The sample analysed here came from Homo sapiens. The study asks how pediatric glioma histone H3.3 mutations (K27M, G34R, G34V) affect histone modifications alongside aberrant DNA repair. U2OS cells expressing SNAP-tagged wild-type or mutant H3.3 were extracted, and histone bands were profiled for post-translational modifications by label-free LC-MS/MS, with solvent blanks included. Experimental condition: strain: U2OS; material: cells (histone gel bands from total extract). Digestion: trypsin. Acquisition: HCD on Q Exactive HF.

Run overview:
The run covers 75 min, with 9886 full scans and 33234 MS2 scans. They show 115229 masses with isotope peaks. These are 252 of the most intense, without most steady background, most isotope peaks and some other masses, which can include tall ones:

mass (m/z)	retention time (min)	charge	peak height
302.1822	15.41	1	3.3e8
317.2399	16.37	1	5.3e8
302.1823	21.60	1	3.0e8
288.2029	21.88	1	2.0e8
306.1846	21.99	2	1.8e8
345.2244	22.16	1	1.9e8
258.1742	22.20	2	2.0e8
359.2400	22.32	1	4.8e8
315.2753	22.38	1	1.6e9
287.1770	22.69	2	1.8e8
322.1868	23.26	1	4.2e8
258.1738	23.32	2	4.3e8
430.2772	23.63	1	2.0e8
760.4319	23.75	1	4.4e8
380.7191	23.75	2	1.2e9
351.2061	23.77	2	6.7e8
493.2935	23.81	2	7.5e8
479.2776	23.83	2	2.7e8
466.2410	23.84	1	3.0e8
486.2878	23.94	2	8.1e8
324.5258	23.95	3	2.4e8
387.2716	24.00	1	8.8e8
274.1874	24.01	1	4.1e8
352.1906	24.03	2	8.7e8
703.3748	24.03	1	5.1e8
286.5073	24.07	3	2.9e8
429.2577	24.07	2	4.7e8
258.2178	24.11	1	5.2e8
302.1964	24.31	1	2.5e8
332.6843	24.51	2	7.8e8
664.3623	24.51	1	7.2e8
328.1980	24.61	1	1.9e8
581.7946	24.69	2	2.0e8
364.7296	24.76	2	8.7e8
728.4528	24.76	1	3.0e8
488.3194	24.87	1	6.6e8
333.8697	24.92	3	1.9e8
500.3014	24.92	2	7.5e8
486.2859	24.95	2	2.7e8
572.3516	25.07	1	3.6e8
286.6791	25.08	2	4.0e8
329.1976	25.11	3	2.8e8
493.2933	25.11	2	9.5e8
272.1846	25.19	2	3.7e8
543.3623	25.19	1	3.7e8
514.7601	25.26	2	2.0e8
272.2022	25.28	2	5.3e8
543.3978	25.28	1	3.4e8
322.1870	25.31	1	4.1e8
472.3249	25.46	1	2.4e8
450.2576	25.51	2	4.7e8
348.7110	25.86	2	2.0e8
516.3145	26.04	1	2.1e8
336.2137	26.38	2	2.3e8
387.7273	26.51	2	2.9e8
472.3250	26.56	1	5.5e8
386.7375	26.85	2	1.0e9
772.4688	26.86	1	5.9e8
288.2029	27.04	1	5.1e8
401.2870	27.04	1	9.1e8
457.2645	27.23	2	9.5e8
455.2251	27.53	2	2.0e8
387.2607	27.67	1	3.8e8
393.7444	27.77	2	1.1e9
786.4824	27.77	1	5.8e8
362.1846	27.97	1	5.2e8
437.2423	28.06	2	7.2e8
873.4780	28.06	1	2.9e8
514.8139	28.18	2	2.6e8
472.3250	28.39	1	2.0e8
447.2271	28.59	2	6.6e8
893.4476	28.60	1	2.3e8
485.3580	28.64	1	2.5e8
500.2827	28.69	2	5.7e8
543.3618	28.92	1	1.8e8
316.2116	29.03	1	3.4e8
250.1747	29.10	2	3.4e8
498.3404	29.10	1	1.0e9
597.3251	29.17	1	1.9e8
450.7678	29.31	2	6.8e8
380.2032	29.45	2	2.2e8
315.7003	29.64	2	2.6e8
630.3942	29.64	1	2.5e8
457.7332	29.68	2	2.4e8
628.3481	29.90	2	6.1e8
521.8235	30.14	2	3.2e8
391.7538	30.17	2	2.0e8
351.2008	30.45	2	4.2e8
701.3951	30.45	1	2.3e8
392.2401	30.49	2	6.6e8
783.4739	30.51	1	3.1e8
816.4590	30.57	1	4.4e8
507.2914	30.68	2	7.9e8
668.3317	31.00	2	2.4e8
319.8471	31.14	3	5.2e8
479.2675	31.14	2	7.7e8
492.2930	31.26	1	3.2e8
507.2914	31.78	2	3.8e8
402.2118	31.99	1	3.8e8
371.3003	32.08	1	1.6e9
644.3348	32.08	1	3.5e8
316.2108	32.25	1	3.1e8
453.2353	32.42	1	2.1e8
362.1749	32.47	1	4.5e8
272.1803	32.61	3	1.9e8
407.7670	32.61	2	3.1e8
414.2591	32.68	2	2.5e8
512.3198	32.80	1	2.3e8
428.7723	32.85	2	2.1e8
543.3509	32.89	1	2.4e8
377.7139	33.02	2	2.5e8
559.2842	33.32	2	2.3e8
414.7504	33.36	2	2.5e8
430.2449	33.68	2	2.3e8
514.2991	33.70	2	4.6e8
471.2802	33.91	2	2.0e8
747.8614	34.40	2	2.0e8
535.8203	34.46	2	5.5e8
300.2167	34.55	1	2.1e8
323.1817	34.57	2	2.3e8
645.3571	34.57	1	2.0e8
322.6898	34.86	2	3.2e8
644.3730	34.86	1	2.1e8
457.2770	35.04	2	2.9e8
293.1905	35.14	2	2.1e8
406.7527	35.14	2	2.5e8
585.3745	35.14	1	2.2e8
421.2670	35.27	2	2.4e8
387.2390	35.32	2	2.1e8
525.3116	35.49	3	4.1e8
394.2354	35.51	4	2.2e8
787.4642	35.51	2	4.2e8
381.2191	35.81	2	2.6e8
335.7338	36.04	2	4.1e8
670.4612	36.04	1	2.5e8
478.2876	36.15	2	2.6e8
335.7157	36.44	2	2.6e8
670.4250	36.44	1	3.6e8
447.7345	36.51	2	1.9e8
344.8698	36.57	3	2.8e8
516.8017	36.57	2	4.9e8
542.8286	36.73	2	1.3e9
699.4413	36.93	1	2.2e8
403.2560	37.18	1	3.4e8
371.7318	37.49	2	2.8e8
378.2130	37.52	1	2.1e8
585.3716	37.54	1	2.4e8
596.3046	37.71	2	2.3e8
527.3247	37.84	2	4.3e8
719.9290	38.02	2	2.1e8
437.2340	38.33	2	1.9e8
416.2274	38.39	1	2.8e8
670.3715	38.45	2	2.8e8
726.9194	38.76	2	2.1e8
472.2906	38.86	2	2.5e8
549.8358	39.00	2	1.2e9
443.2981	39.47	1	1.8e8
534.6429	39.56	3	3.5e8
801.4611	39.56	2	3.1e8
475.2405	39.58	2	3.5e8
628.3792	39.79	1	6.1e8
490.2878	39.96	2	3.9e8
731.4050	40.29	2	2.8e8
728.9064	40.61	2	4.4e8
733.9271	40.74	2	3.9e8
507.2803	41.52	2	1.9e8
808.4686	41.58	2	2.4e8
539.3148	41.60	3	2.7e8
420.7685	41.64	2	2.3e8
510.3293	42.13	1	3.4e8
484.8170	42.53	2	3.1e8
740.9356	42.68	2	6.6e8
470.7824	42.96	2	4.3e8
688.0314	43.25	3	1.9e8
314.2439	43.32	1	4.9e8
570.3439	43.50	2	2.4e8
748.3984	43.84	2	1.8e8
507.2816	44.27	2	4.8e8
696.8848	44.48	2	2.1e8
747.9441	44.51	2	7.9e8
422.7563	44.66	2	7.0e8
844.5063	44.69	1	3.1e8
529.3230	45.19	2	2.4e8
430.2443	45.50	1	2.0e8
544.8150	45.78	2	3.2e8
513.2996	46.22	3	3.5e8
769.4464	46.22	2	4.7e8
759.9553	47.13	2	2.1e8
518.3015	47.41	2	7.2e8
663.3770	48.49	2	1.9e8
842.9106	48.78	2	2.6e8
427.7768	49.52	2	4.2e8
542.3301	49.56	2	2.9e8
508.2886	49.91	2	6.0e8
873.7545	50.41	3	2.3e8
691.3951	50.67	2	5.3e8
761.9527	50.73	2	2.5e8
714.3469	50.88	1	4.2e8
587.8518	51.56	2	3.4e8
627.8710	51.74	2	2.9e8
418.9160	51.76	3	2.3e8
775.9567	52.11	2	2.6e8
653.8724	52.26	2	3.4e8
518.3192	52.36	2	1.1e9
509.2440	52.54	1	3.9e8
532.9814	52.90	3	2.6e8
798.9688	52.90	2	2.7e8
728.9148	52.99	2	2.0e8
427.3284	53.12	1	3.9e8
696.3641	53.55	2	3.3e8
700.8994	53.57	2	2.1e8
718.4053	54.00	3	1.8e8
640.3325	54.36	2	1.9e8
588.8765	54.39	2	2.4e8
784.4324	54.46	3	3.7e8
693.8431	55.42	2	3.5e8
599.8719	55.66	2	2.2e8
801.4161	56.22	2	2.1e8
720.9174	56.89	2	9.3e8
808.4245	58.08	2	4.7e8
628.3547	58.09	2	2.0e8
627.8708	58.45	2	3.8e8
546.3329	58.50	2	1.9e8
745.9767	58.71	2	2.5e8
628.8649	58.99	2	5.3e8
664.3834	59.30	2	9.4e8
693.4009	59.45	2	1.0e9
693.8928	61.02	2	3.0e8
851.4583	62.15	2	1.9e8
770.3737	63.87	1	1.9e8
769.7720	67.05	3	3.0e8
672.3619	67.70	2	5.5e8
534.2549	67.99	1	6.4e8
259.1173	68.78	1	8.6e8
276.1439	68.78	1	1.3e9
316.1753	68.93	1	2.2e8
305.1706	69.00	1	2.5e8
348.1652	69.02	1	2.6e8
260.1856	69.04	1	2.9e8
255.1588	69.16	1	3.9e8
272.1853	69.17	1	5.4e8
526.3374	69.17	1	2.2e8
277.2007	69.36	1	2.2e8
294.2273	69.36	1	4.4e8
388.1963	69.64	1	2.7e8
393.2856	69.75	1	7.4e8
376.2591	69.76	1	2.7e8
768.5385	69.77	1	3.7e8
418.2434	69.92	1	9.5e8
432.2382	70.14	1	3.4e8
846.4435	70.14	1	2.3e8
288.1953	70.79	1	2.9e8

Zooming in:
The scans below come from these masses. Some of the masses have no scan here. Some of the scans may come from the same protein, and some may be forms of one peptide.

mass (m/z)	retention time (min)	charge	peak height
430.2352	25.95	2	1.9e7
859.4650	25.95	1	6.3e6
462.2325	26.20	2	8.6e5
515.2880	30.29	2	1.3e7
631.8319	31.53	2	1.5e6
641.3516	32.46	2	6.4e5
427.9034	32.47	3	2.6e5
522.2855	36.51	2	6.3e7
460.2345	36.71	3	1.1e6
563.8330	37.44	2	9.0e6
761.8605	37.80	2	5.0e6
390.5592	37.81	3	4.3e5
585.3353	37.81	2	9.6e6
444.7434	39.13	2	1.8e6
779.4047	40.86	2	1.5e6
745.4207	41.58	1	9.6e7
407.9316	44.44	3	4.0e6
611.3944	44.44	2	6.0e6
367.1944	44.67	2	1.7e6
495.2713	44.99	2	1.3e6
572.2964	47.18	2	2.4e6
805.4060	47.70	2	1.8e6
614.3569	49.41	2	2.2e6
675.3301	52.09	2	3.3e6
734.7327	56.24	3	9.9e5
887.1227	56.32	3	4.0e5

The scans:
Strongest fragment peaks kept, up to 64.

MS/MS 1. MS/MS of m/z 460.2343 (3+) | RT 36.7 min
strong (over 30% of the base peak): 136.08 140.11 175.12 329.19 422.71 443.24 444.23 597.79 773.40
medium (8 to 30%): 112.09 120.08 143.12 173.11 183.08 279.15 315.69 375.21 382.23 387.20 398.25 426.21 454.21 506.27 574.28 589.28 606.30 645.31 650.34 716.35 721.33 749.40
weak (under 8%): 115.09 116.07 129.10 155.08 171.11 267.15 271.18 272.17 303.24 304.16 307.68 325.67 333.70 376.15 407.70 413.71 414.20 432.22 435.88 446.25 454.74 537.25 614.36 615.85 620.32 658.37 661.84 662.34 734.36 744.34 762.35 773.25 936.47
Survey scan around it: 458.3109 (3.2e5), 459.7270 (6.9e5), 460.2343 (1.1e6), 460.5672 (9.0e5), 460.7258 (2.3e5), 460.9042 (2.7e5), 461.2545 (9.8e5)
Interpretation: K(+56.03)GRPYDYNGPR, probability 0.80; or (+56.03)-KGRPYDYNGPR, probability 0.05
The fragments leave the site open.
Source protein: Protein disulfide-isomerase A4 (PDIA4, P13667)
Peak labels (best match): 112.09 (immonium R-17), 136.08 (immonium Y), 175.12 (y1), 272.17 (y2), 329.19 (y3), 376.15 (int. PYD), 387.20 (b6^2+), 398.25 (b3), 426.21 (y4-17), 443.24 (y4), 589.28 (y5-17), 597.79 (y10^2+), 606.30 (y5), 658.37 (b5), 721.33 (y6), 773.40 (b6)

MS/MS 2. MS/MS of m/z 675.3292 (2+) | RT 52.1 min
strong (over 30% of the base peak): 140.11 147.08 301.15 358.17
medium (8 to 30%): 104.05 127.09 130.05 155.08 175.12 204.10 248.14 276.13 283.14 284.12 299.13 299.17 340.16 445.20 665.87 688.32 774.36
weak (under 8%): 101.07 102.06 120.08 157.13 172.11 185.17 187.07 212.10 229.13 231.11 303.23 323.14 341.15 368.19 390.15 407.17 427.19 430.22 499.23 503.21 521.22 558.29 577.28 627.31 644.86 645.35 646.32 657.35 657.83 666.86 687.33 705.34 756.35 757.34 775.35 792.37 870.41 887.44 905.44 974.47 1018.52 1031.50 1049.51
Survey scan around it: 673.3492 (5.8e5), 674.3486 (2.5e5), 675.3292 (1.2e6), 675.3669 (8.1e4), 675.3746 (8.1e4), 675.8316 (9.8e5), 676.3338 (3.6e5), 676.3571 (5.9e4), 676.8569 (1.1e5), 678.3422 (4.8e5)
Interpretation: QFMNK(+56.03)SLSGPGQ, probability 0.90
Source protein: Actin-related protein 2/3 complex subunit 3 (ARPC3, O15145)
Peak labels: 101.07 (a1), 104.05 (immonium M), 120.08 (immonium F), 127.09 (int. GP-28), 130.05 (y1-17), 147.08 (y1), 155.08 (int. GP), 187.07 (y2-17), 204.10 (y2), 212.10 (int. GPG), 248.14 (a2), 276.13 (b2), 283.14 (y3-18), 284.12 (y3-17), 299.13 (int. SGPG), 299.17 (int. NK(+56.03)), 301.15 (y3), 340.16 (y4-18), 341.15 (y4-17), 358.17 (y4), 390.15 (b3-17), 407.17 (b3), 427.19 (y5-18), 445.20 (y5), 503.21 (b4-18), 521.22 (b4), 558.29 (y6), 577.28 (int. FMNK(+56.03)), 627.31 (y7-18), 687.33 (b5-18), 688.32 (b5-17), 705.34 (b5), 774.36 (b6-18), 775.35 (b6-17), 792.37 (b6), 887.44 (b7-18), 974.47 (b8-18), 1031.50 (b9-18), 1049.51 (b9)

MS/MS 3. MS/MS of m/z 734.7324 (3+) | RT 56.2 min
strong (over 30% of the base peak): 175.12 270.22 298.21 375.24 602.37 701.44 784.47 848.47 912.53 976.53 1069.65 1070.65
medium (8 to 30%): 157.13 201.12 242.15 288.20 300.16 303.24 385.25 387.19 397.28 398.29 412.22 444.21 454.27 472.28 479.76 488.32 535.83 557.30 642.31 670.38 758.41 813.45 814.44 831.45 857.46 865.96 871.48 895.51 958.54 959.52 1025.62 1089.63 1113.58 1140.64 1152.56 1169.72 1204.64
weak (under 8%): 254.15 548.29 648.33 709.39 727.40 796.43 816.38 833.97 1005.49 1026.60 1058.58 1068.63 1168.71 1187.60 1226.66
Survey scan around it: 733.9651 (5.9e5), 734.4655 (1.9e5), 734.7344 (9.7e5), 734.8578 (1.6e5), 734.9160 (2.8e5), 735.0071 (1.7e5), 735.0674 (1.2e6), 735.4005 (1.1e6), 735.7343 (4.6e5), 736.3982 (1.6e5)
Interpretation: K(+56.03)ISSPTGSK(+56.03)DLQM(+15.99)VNISLR, probability 0.50; or (+56.03)-KISSPTGSK(+56.03)DLQM(+15.99)VNISLR, probability 0.35
The fragments leave the site open.
Source protein: Prohibitin-2 (PHB2, Q99623)
Peak labels (best match): 157.13 (a1), 175.12 (y1), 201.12 (int. IS), 242.15 (int. LQ), 270.22 (a2), 288.20 (y2), 298.21 (b2), 300.16 (int. K(+56.03)D), 375.24 (y3), 385.25 (b3), 387.19 (int. SK(+56.03)D), 444.21 (int. GSK(+56.03)D), 454.27 (b4-18), 472.28 (b4), 479.76 (y8-18^2+), 488.32 (y4), 548.29 (b10-18^2+), 557.30 (b10^2+), 602.37 (y5), 642.31 (int. PTGSK(+56.03)D), 670.38 (b6), 701.44 (y6), 709.39 (b7-18), 727.40 (b7), 784.47 (y7-64), 796.43 (b8-18), 814.44 (b8), 831.45 (y7-17), 833.97 (y15-64^2+), 848.47 (y7), 865.96 (y15^2+), 912.53 (y8-64), 976.53 (y8), 1025.62 (y9-64), 1113.58 (b10), 1140.64 (y10-64), 1204.64 (y10), 1226.66 (b11)

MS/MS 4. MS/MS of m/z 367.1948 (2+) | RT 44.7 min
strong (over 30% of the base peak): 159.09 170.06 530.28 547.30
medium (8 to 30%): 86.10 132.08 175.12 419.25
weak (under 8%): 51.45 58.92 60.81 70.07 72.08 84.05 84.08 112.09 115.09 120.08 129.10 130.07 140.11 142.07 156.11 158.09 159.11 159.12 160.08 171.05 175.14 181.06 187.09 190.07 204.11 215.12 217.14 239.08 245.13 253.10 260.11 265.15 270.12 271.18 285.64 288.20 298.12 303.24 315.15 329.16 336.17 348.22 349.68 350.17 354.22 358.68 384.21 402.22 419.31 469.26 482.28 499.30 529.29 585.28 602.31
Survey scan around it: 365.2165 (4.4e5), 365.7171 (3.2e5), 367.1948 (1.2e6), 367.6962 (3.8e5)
Interpretation: unassigned

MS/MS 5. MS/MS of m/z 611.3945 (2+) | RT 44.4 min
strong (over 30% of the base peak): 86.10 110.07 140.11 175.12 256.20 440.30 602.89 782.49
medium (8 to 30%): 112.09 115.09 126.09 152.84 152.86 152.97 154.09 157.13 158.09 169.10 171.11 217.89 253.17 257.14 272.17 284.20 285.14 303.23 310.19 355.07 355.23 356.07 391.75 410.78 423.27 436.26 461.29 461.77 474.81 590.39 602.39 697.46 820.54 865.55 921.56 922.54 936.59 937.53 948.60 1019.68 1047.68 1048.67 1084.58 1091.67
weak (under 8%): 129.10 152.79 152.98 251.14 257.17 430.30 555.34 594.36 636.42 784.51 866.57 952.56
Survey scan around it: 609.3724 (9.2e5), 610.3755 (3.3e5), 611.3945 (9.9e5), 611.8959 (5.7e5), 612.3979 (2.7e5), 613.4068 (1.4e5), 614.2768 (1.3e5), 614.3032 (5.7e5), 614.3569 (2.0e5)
Interpretation: LGLRPVK(+56.03)QVR, probability 0.90
Source protein: Large ribosomal subunit protein mL53 (MRPL53, Q96EL3)
Peak labels: 86.10 (immonium L/I), 112.09 (immonium R-17), 158.09 (y1-17), 171.11 (b2), 175.12 (y1), 256.20 (a3), 284.20 (b3), 391.75 (y6^2+), 410.78 (b7^2+), 423.27 (b4-17), 440.30 (b4), 461.29 (y7-17^2+), 474.81 (b8^2+), 602.39 (precursor-18^2+), 602.89 (precursor-17^2+), 636.42 (b6), 782.49 (y6), 820.54 (b7), 921.56 (y7-17), 948.60 (b8), 1019.68 (a9), 1047.68 (b9), 1091.67 (y9-17)

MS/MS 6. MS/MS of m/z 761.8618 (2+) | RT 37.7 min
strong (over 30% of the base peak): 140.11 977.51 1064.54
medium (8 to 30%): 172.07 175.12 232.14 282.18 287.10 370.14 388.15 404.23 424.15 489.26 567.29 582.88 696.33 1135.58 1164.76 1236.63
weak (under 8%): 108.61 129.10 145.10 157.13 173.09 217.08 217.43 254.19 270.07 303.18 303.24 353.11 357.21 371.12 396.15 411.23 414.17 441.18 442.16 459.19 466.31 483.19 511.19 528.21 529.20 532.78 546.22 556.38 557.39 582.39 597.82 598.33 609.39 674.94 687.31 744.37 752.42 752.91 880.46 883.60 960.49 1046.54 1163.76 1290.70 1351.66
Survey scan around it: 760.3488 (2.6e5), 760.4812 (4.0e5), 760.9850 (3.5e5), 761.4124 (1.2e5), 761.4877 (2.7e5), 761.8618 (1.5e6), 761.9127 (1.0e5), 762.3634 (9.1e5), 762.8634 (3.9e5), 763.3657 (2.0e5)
Interpretation: NGDTASPK(+56.03)EYTAGR, probability 0.90
Source protein: Protein disulfide-isomerase (P4HB, P07237)
Peak labels: 145.10 (int. TA-28), 172.07 (b2), 173.09 (int. TA), 175.12 (y1), 217.08 (int. DT), 232.14 (y2), 254.19 (int. PK(+56.03)-28), 270.07 (b3-17), 282.18 (int. PK(+56.03)), 287.10 (b3), 303.18 (y3), 370.14 (b4-18), 371.12 (b4-17), 388.15 (b4), 404.23 (y4), 411.23 (int. PK(+56.03)E), 441.18 (b5-18), 459.19 (b5), 489.26 (y8^2+), 532.78 (y9^2+), 546.22 (b6), 567.29 (y5), 696.33 (y6), 880.46 (y7), 977.51 (y8), 1064.54 (y9), 1135.58 (y10), 1236.63 (y11), 1351.66 (y12)

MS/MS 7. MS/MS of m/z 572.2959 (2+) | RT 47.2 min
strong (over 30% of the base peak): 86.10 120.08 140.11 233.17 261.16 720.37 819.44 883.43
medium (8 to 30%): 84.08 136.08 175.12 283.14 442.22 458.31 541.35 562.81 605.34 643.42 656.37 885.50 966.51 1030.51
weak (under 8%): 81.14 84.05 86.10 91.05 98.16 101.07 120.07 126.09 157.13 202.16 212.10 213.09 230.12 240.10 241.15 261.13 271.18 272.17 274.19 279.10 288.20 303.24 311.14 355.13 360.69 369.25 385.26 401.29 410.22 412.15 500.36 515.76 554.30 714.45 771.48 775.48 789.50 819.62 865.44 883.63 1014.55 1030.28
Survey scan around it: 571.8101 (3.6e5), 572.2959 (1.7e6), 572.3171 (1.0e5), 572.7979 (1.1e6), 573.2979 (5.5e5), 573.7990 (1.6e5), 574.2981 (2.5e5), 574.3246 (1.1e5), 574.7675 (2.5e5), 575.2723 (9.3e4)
Interpretation: IFYDM(+15.99)K(+56.03)VR, probability 0.90
Source protein: Destrin (DSTN, P60981)
Peak labels: 86.10 (immonium L/I), 120.08 (immonium F), 136.08 (immonium Y), 175.12 (y1), 233.17 (a2), 261.16 (b2), 274.19 (y2), 279.10 (int. YD), 283.14 (int. FY-28), 311.14 (int. FY), 360.69 (y5^2+), 410.22 (y6-64^2+), 442.22 (y6^2+), 458.31 (y3), 515.76 (y7^2+), 541.35 (y4-64), 605.34 (y4), 656.37 (y5-64), 720.37 (y5), 819.44 (y6-64), 883.43 (y6), 966.51 (y7-64), 1030.51 (y7)

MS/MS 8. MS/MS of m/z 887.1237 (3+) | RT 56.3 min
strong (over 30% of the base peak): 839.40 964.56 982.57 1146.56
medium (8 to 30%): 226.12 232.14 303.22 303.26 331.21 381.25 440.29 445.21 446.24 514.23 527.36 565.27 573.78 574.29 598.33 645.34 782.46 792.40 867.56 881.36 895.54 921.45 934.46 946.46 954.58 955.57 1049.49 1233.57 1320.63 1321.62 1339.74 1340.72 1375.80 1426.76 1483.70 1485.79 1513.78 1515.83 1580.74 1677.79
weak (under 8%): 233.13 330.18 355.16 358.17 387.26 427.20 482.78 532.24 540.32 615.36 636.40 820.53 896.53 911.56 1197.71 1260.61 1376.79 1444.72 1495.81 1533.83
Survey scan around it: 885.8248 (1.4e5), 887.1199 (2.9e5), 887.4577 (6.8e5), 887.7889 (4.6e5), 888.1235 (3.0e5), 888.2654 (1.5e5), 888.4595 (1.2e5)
Interpretation: ARLQEK(+56.03)LSPPYSSPQEFAQDVGR, probability 0.90
Source protein: Transcription intermediary factor 1-beta (TRIM28, Q13263)
Peak labels: 226.12 (int. PQ), 232.14 (y2), 331.21 (y3), 355.16 (int. PQE), 358.17 (int. PPY), 445.21 (int. SPPY), 446.24 (y4), 482.78 (b8-18^2+), 532.24 (int. PPYSS), 540.32 (b9^2+), 565.27 (y10-17^2+), 573.78 (y10^2+), 574.29 (y5), 598.33 (b5), 645.34 (y6), 782.46 (b6), 792.40 (y7), 839.40 (y15^2+), 895.54 (b7), 921.45 (y8), 964.56 (b8-18), 982.57 (b8), 1049.49 (y9), 1146.56 (y10), 1233.57 (y11), 1320.63 (y12), 1339.74 (b11), 1426.76 (b12), 1483.70 (y13), 1495.81 (b13-18), 1513.78 (b13), 1580.74 (y14), 1677.79 (y15)

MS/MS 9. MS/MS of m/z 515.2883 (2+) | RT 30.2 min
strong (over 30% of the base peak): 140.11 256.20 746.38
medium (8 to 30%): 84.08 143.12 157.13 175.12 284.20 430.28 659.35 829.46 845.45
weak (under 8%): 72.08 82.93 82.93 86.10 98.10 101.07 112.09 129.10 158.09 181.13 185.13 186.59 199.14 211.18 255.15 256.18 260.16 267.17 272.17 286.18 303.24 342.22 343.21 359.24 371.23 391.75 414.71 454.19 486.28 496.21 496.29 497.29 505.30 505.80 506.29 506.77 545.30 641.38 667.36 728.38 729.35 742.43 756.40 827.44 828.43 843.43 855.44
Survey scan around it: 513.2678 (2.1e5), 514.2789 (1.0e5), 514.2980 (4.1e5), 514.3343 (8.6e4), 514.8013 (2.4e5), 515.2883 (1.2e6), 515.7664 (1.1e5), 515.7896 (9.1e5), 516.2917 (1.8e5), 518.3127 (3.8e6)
Interpretation: K(+56.03)VSNDAK(+56.03)R, probability 0.55; or (+56.03)-KVSNDAK(+56.03)R, probability 0.35
The fragments leave the site open.
Source protein: Protein disulfide-isomerase A4 (PDIA4, P13667)
Peak labels (best match): 72.08 (immonium V), 112.09 (immonium R-17), 157.13 (a1), 158.09 (y1-17), 175.12 (y1), 256.20 (a2), 267.17 (b2-17), 284.20 (b2), 342.22 (y2-17), 359.24 (y2), 371.23 (b3), 430.28 (y3), 506.29 (precursor-18^2+), 545.30 (y4), 659.35 (y5), 729.35 (y6-17), 746.38 (y6), 827.44 (y7-18), 828.43 (y7-17), 845.45 (y7)

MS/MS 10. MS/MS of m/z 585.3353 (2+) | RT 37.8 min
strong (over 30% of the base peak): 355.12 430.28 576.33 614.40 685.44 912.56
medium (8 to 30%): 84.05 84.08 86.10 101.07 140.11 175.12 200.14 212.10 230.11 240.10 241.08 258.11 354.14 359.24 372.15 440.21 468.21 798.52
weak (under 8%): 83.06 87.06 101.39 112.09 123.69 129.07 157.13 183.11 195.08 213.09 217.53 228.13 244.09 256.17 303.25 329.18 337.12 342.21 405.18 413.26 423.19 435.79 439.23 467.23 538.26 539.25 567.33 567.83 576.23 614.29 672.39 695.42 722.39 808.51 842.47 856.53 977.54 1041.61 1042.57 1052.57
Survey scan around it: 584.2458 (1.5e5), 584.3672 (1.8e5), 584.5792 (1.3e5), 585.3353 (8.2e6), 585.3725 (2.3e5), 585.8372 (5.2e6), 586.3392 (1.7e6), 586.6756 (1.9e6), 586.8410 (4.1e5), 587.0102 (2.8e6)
Interpretation: QENIAK(+56.03)AK(+56.03)R, probability 0.90
Source protein: Small integral membrane protein 15 (SMIM15, Q7Z3B0)
Peak labels: 84.05 (immonium E-18), 86.10 (immonium L/I), 87.06 (immonium N), 101.07 (a1), 112.09 (immonium R-17), 175.12 (y1), 200.14 (int. NI-28), 228.13 (int. NI), 230.11 (a2), 240.10 (b2-18), 241.08 (b2-17), 244.09 (int. EN), 256.17 (int. AK(+56.03)), 258.11 (b2), 342.21 (y2-17), 354.14 (b3-18), 355.12 (b3-17), 359.24 (y2), 372.15 (b3), 413.26 (y3-17), 430.28 (y3), 467.23 (b4-18), 468.21 (b4-17), 538.26 (b5-18), 576.33 (precursor-18^2+), 614.40 (y4), 685.44 (y5), 722.39 (b6-18), 798.52 (y6), 912.56 (y7), 977.54 (b8-18), 1041.61 (y8)

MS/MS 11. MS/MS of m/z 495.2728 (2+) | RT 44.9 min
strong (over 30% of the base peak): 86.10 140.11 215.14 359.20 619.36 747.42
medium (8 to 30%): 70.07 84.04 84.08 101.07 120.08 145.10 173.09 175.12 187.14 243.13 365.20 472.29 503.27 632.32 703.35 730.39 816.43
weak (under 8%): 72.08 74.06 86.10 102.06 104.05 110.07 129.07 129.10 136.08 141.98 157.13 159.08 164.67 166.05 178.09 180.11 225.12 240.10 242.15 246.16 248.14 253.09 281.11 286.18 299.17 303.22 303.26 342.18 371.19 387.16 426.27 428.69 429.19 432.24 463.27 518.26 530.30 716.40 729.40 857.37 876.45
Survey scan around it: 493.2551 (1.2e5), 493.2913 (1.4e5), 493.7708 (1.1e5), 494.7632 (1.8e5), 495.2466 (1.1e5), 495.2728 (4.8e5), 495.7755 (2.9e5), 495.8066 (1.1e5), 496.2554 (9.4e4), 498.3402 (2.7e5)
Interpretation: LEQFIPSR, probability 0.99
Source protein: Choline kinase alpha (CHKA, P35790)
Peak labels: 70.07 (immonium P), 84.04 (immonium E-18), 86.10 (immonium L/I), 101.07 (immonium Q), 102.06 (immonium E), 120.08 (immonium F), 175.12 (y1), 215.14 (a2), 225.12 (b2-18), 243.13 (b2), 342.18 (y3-17), 359.20 (y3), 365.20 (y6-18^2+), 371.19 (b3), 472.29 (y4), 518.26 (b4), 619.36 (y5), 729.40 (y6-18), 730.39 (y6-17), 747.42 (y6), 876.45 (y7)

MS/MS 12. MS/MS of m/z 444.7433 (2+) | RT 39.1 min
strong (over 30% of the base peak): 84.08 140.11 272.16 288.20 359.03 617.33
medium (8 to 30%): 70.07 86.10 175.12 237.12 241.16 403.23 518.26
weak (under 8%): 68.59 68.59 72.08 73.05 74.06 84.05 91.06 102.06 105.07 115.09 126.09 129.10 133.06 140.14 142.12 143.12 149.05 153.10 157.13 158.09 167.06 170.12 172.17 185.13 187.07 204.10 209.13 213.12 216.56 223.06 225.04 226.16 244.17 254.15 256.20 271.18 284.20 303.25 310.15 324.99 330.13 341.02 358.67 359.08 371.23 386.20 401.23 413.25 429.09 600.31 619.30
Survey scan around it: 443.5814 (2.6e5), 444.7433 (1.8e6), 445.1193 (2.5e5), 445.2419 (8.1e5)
Interpretation: SK(+56.03)VDDLR, probability 0.90
Source protein: 26S proteasome regulatory subunit 4 (PSMC1, P62191)
Peak labels: 72.08 (immonium V), 86.10 (immonium L/I), 158.09 (y1-17), 175.12 (y1), 244.17 (a2), 254.15 (b2-18), 256.20 (int. K(+56.03)V-28), 271.18 (y2-17), 272.16 (b2), 284.20 (int. K(+56.03)V), 288.20 (y2), 330.13 (int. VDD), 371.23 (b3), 386.20 (y3-17), 401.23 (y6^2+), 403.23 (y3), 518.26 (y4), 617.33 (y5)

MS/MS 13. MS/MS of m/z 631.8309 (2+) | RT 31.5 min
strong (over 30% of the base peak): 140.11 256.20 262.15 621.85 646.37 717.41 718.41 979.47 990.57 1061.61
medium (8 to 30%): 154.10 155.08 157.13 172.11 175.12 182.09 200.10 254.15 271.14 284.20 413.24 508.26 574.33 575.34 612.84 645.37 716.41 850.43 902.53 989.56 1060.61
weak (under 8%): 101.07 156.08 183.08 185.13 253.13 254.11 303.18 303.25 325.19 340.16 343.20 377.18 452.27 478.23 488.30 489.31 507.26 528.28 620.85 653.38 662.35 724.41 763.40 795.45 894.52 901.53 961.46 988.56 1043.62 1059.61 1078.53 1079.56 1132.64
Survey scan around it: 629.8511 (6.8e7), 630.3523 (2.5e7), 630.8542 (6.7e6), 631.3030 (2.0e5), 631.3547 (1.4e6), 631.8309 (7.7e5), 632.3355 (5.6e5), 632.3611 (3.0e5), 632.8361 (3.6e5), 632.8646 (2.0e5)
Interpretation: K(+56.03)VESTK(+56.03)TDSR, probability 0.85
Source protein: Peptidyl-prolyl cis-trans isomerase B (PPIB, P23284)
Peak labels: 157.13 (a1), 175.12 (y1), 256.20 (a2), 262.15 (y2), 284.20 (b2), 377.18 (y3), 413.24 (b3), 478.23 (y4), 662.35 (y5), 763.40 (y6), 850.43 (y7), 961.46 (y8-18), 979.47 (y8)

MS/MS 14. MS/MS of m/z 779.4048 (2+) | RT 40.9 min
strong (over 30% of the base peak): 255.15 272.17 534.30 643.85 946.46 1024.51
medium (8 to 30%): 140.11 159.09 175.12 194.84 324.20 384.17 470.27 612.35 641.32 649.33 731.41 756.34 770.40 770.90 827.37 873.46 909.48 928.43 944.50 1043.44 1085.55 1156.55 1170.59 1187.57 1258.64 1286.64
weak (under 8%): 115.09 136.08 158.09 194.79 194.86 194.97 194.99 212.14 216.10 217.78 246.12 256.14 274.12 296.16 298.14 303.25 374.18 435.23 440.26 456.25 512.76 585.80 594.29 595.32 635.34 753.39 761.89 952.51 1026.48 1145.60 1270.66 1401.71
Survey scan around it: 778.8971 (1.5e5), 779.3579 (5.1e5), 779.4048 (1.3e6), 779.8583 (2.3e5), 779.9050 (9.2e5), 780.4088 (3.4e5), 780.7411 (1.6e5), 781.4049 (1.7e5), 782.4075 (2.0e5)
Interpretation: AAEK(+56.03)RPAEDYVPR, probability 0.90
Source protein: Transcription elongation factor A protein-like 3 (TCEAL3, Q969E4) (or a close relative)
Peak labels: 115.09 (a2), 136.08 (immonium Y), 158.09 (y1-17), 175.12 (y1), 255.15 (y2-17), 272.17 (y2), 298.14 (int. PAE), 456.25 (b4), 470.27 (int. EK(+56.03)R), 512.76 (b9^2+), 534.30 (y4), 594.29 (b10^2+), 595.32 (b5-17), 612.35 (b5), 635.34 (y10-17^2+), 643.85 (y10^2+), 649.33 (y5), 770.40 (precursor-18^2+), 770.90 (precursor-17^2+), 909.48 (b8), 946.46 (y8), 1024.51 (b9), 1085.55 (y9-17), 1187.57 (b10), 1258.64 (a11), 1286.64 (b11)

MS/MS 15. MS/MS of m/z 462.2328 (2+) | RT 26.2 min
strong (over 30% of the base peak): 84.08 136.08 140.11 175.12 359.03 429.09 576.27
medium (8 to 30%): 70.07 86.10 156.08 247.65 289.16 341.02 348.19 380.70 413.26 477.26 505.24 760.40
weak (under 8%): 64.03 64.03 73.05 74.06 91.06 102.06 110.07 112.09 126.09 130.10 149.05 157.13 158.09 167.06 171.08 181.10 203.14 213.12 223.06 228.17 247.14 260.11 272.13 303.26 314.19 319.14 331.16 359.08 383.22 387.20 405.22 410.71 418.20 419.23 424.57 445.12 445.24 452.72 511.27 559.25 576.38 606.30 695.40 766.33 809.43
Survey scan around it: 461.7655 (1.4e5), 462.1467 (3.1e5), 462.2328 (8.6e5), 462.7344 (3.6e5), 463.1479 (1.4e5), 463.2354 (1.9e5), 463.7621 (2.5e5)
Interpretation: YK(+56.03)ASENR, probability 0.90
Source protein: E2F-associated phosphoprotein (EAPP, Q56P03)
Peak labels: 102.06 (immonium E), 112.09 (immonium R-17), 136.08 (immonium Y), 158.09 (y1-17), 175.12 (y1), 272.13 (y2-17), 289.16 (y2), 331.16 (b2-17), 348.19 (b2), 380.70 (y6^2+), 418.20 (y3), 419.23 (b3), 505.24 (y4), 559.25 (y5-17), 576.27 (y5), 760.40 (y6)

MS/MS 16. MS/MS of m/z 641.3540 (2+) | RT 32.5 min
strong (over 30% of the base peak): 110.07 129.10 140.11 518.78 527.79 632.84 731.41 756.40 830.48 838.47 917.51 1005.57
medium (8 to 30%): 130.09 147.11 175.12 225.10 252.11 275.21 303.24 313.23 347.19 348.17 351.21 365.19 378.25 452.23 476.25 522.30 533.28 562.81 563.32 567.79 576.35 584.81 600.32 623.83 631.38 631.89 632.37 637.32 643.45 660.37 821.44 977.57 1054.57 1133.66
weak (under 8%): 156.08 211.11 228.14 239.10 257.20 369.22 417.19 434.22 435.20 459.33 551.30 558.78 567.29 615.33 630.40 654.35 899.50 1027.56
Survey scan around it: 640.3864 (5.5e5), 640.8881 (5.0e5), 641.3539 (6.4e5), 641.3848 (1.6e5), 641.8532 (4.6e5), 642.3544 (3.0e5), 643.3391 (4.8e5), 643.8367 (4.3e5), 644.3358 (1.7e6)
Interpretation: LNHSVAK(+56.03)ETAR, probability 0.90
Source protein: SNARE-associated protein Snapin (SNAPIN, O95295)
Peak labels: 110.07 (immonium H), 175.12 (y1), 211.11 (b2-17), 225.10 (int. HS), 228.14 (b2), 252.11 (int. NH), 347.19 (b3-18), 348.17 (b3-17), 365.19 (b3), 434.22 (b4-18), 435.20 (b4-17), 452.23 (b4), 476.25 (y4), 527.79 (y9^2+), 533.28 (b5-18), 584.81 (y10^2+), 632.84 (precursor-17^2+), 660.37 (y5), 731.41 (y6), 830.48 (y7), 899.50 (y8-18), 917.51 (y8), 1054.57 (y9)

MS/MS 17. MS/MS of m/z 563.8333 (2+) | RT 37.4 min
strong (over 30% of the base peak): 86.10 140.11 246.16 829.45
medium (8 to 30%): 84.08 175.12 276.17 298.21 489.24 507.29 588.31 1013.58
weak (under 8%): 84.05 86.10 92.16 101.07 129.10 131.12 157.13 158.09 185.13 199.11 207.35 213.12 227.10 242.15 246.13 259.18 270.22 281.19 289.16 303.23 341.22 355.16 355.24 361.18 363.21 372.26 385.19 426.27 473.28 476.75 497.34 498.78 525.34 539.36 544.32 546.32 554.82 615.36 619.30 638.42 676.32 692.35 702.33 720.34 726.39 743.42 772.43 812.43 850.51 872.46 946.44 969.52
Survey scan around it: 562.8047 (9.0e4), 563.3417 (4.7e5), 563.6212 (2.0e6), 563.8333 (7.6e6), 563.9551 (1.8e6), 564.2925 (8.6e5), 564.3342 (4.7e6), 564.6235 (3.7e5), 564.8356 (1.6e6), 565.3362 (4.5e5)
Interpretation: IK(+56.03)GK(+56.03)VQDAR, probability 0.90
Source protein: Polymerase delta-interacting protein 3 (POLDIP3, Q9BY77)
Peak labels: 84.05 (immonium Q-17), 86.10 (immonium L/I), 101.07 (immonium Q), 158.09 (y1-17), 175.12 (y1), 242.15 (int. K(+56.03)G), 246.16 (y2), 270.22 (a2), 281.19 (b2-17), 298.21 (b2), 341.22 (int. GK(+56.03)V), 355.24 (b3), 361.18 (y3), 426.27 (int. K(+56.03)GK(+56.03)), 489.24 (y4), 498.78 (y8-17^2+), 507.29 (y8^2+), 525.34 (int. K(+56.03)GK(+56.03)V), 539.36 (b4), 554.82 (precursor-18^2+), 588.31 (y5), 638.42 (b5), 772.43 (y6), 812.43 (y7-17), 829.45 (y7), 1013.58 (y8)

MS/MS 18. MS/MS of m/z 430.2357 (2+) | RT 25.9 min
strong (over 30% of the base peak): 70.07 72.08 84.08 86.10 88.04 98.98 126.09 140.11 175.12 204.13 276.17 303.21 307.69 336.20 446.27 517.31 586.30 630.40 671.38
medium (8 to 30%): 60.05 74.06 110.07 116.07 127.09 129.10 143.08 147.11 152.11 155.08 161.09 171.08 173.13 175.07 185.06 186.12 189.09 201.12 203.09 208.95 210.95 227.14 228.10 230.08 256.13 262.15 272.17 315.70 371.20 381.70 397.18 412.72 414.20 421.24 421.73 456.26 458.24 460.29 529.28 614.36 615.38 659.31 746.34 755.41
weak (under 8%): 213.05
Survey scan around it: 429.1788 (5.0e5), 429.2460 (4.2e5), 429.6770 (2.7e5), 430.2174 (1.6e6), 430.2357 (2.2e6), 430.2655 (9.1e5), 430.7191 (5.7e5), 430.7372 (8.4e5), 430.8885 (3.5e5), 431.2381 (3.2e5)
Interpretation: STGPAK(+56.03)SR, probability 0.90
Source protein: Transcription intermediary factor 1-beta (TRIM28, Q13263)
Peak labels: 60.05 (a1), 70.07 (immonium P), 74.06 (immonium T), 161.09 (a2), 171.08 (b2-18), 175.12 (y1), 189.09 (b2), 228.10 (b3-18), 262.15 (y2), 307.69 (y5^2+), 336.20 (y6^2+), 414.20 (b5), 421.24 (precursor-18^2+), 421.73 (precursor-17^2+), 446.27 (y3), 517.31 (y4), 614.36 (y5), 671.38 (y6), 755.41 (y7-17)

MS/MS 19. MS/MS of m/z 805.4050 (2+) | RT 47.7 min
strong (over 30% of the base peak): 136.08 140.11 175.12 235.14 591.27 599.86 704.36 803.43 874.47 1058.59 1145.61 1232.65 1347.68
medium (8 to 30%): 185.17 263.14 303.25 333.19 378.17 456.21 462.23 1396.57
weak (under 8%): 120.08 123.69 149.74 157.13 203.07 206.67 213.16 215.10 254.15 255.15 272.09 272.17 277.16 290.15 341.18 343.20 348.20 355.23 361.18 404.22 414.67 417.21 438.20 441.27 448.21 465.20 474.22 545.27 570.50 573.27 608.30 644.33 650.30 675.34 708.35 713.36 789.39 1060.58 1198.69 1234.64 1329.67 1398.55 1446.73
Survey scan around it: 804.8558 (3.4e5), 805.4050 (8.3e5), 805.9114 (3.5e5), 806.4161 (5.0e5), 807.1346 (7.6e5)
Interpretation: YVDSSK(+56.03)AVIETADR, probability 0.90
Source protein: Peptidyl-prolyl cis-trans isomerase D (PPID, Q08752)
Peak labels: 136.08 (immonium Y), 175.12 (y1), 185.17 (int. VI-28), 203.07 (int. DS), 213.16 (int. VI), 215.10 (int. VD), 235.14 (a2), 263.14 (b2), 290.15 (y2), 343.20 (int. SK(+56.03)A), 355.23 (int. K(+56.03)AV), 361.18 (y3), 378.17 (b3), 462.23 (y4), 465.20 (b4), 474.22 (int. DSSK(+56.03)), 573.27 (y5-18), 591.27 (y5), 704.36 (y6), 803.43 (y7), 874.47 (y8), 1058.59 (y9), 1145.61 (y10), 1232.65 (y11), 1329.67 (y12-18), 1347.68 (y12)

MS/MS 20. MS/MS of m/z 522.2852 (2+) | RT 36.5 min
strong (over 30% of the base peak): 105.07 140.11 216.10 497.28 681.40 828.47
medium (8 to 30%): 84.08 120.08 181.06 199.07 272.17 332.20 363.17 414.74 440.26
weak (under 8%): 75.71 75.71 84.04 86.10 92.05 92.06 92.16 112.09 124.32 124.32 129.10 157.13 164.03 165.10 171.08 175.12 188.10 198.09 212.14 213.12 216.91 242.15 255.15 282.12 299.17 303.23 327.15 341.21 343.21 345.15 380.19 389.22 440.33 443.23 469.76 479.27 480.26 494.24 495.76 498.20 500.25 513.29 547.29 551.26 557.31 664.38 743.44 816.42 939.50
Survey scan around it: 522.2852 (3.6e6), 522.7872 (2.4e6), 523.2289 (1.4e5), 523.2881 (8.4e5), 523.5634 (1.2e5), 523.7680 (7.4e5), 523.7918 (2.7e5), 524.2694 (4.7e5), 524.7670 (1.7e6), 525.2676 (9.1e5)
Interpretation: SQFK(+56.03)GPAPR, probability 0.90
Source protein: Actin-related protein 2/3 complex subunit 3 (ARPC3, O15145)
Peak labels: 84.04 (immonium Q-17), 112.09 (immonium R-17), 120.08 (immonium F), 175.12 (y1), 188.10 (a2), 198.09 (b2-18), 199.07 (b2-17), 216.10 (b2), 242.15 (int. K(+56.03)G), 255.15 (y2-17), 272.17 (y2), 332.20 (int. FK(+56.03)), 341.21 (y6^2+), 343.21 (y3), 345.15 (b3-18), 363.17 (b3), 389.22 (int. FK(+56.03)G), 414.74 (y7^2+), 440.26 (y4), 480.26 (y5-17), 497.28 (y5), 547.29 (b4), 664.38 (y6-17), 681.40 (y6), 828.47 (y7), 939.50 (y8-17)

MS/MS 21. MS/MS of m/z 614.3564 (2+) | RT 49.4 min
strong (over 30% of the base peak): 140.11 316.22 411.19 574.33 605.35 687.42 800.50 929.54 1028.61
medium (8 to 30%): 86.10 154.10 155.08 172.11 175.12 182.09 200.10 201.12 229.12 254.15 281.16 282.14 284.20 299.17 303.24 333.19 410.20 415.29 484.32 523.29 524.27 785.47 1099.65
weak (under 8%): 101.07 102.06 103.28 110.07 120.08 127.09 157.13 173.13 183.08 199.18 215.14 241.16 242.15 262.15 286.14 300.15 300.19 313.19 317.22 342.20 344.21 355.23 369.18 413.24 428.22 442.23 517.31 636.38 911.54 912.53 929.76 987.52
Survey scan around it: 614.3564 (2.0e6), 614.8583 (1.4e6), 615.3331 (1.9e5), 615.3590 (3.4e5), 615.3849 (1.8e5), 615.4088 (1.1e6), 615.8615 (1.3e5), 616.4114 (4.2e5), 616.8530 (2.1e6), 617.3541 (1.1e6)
Interpretation: QAVELLGK(+56.03)ASR, probability 0.90
Source protein: Gamma-soluble NSF attachment protein (NAPG, Q99747)
Peak labels: 86.10 (immonium L/I), 101.07 (a1), 102.06 (immonium E), 172.11 (a2), 175.12 (y1), 182.09 (b2-18), 183.08 (b2-17), 200.10 (b2), 201.12 (int. VE-28), 229.12 (int. VE), 242.15 (int. GK(+56.03)), 262.15 (y2), 281.16 (b3-18), 282.14 (b3-17), 284.20 (int. LLG), 299.17 (b3), 300.15 (int. AVE), 313.19 (int. GK(+56.03)A), 333.19 (y3), 342.20 (int. VEL), 344.21 (y6^2+), 355.23 (int. LGK(+56.03)), 410.20 (b4-18), 411.19 (b4-17), 413.24 (int. AVEL), 428.22 (b4), 517.31 (y4), 523.29 (b5-18), 524.27 (b5-17), 574.33 (y5), 605.35 (precursor-18^2+), 636.38 (b6-18), 687.42 (y6), 800.50 (y7), 911.54 (y8-18), 929.54 (y8), 1028.61 (y9), 1099.65 (y10)

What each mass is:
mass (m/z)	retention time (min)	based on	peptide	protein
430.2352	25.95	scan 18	STGPAK(+56.03)SR	TRIM28
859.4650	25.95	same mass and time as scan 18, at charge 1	STGPAK(+56.03)SR	TRIM28
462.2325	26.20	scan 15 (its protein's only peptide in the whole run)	YK(+56.03)ASENR	EAPP (rests on one peptide)
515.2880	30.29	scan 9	K(+56.03)VSNDAK(+56.03)R (site uncertain)	PDIA4
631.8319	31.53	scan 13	K(+56.03)VESTK(+56.03)TDSR	PPIB
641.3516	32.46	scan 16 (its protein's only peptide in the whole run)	LNHSVAK(+56.03)ETAR	SNAPIN (rests on one peptide)
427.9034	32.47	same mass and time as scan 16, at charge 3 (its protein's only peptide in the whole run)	LNHSVAK(+56.03)ETAR	SNAPIN (rests on one peptide)
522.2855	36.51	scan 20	SQFK(+56.03)GPAPR	ARPC3
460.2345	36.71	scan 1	K(+56.03)GRPYDYNGPR (site uncertain)	PDIA4
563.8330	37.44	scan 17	IK(+56.03)GK(+56.03)VQDAR	POLDIP3
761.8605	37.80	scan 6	NGDTASPK(+56.03)EYTAGR	P4HB
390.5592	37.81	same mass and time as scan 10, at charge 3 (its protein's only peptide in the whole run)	QENIAK(+56.03)AK(+56.03)R	SMIM15 (rests on one peptide)
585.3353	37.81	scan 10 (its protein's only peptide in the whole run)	QENIAK(+56.03)AK(+56.03)R	SMIM15 (rests on one peptide)
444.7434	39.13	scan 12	SK(+56.03)VDDLR	PSMC1
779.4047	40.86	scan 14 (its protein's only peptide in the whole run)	AAEK(+56.03)RPAEDYVPR	TCEAL3 (or a close relative) (rests on one peptide)
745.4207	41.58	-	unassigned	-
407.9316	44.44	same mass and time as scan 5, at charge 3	LGLRPVK(+56.03)QVR	MRPL53
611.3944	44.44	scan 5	LGLRPVK(+56.03)QVR	MRPL53
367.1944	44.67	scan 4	unassigned	-
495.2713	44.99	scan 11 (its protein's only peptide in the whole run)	LEQFIPSR	CHKA (rests on one peptide)
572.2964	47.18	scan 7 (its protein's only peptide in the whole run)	IFYDM(+15.99)K(+56.03)VR	DSTN (rests on one peptide)
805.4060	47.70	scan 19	YVDSSK(+56.03)AVIETADR	PPID
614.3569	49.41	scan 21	QAVELLGK(+56.03)ASR	NAPG
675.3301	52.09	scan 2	QFMNK(+56.03)SLSGPGQ	ARPC3
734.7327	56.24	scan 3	K(+56.03)ISSPTGSK(+56.03)DLQM(+15.99)VNISLR (site uncertain)	PHB2
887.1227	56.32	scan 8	ARLQEK(+56.03)LSPPYSSPQEFAQDVGR	TRIM28

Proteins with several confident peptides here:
- Scans 1 and 9: 2 peptides of Protein disulfide-isomerase A4 (PDIA4, P13667). These scans cover residues 260-270 and 401-408 of its 645 residues.
- Scans 2 and 20: 2 peptides of Actin-related protein 2/3 complex subunit 3 (ARPC3, O15145). These scans cover residues 26-34 and 167-178 of its 178 residues.
- Scans 8 and 18: 2 peptides of Transcription intermediary factor 1-beta (TRIM28, Q13263). These scans cover residues 194-201 and 745-767 of its 835 residues.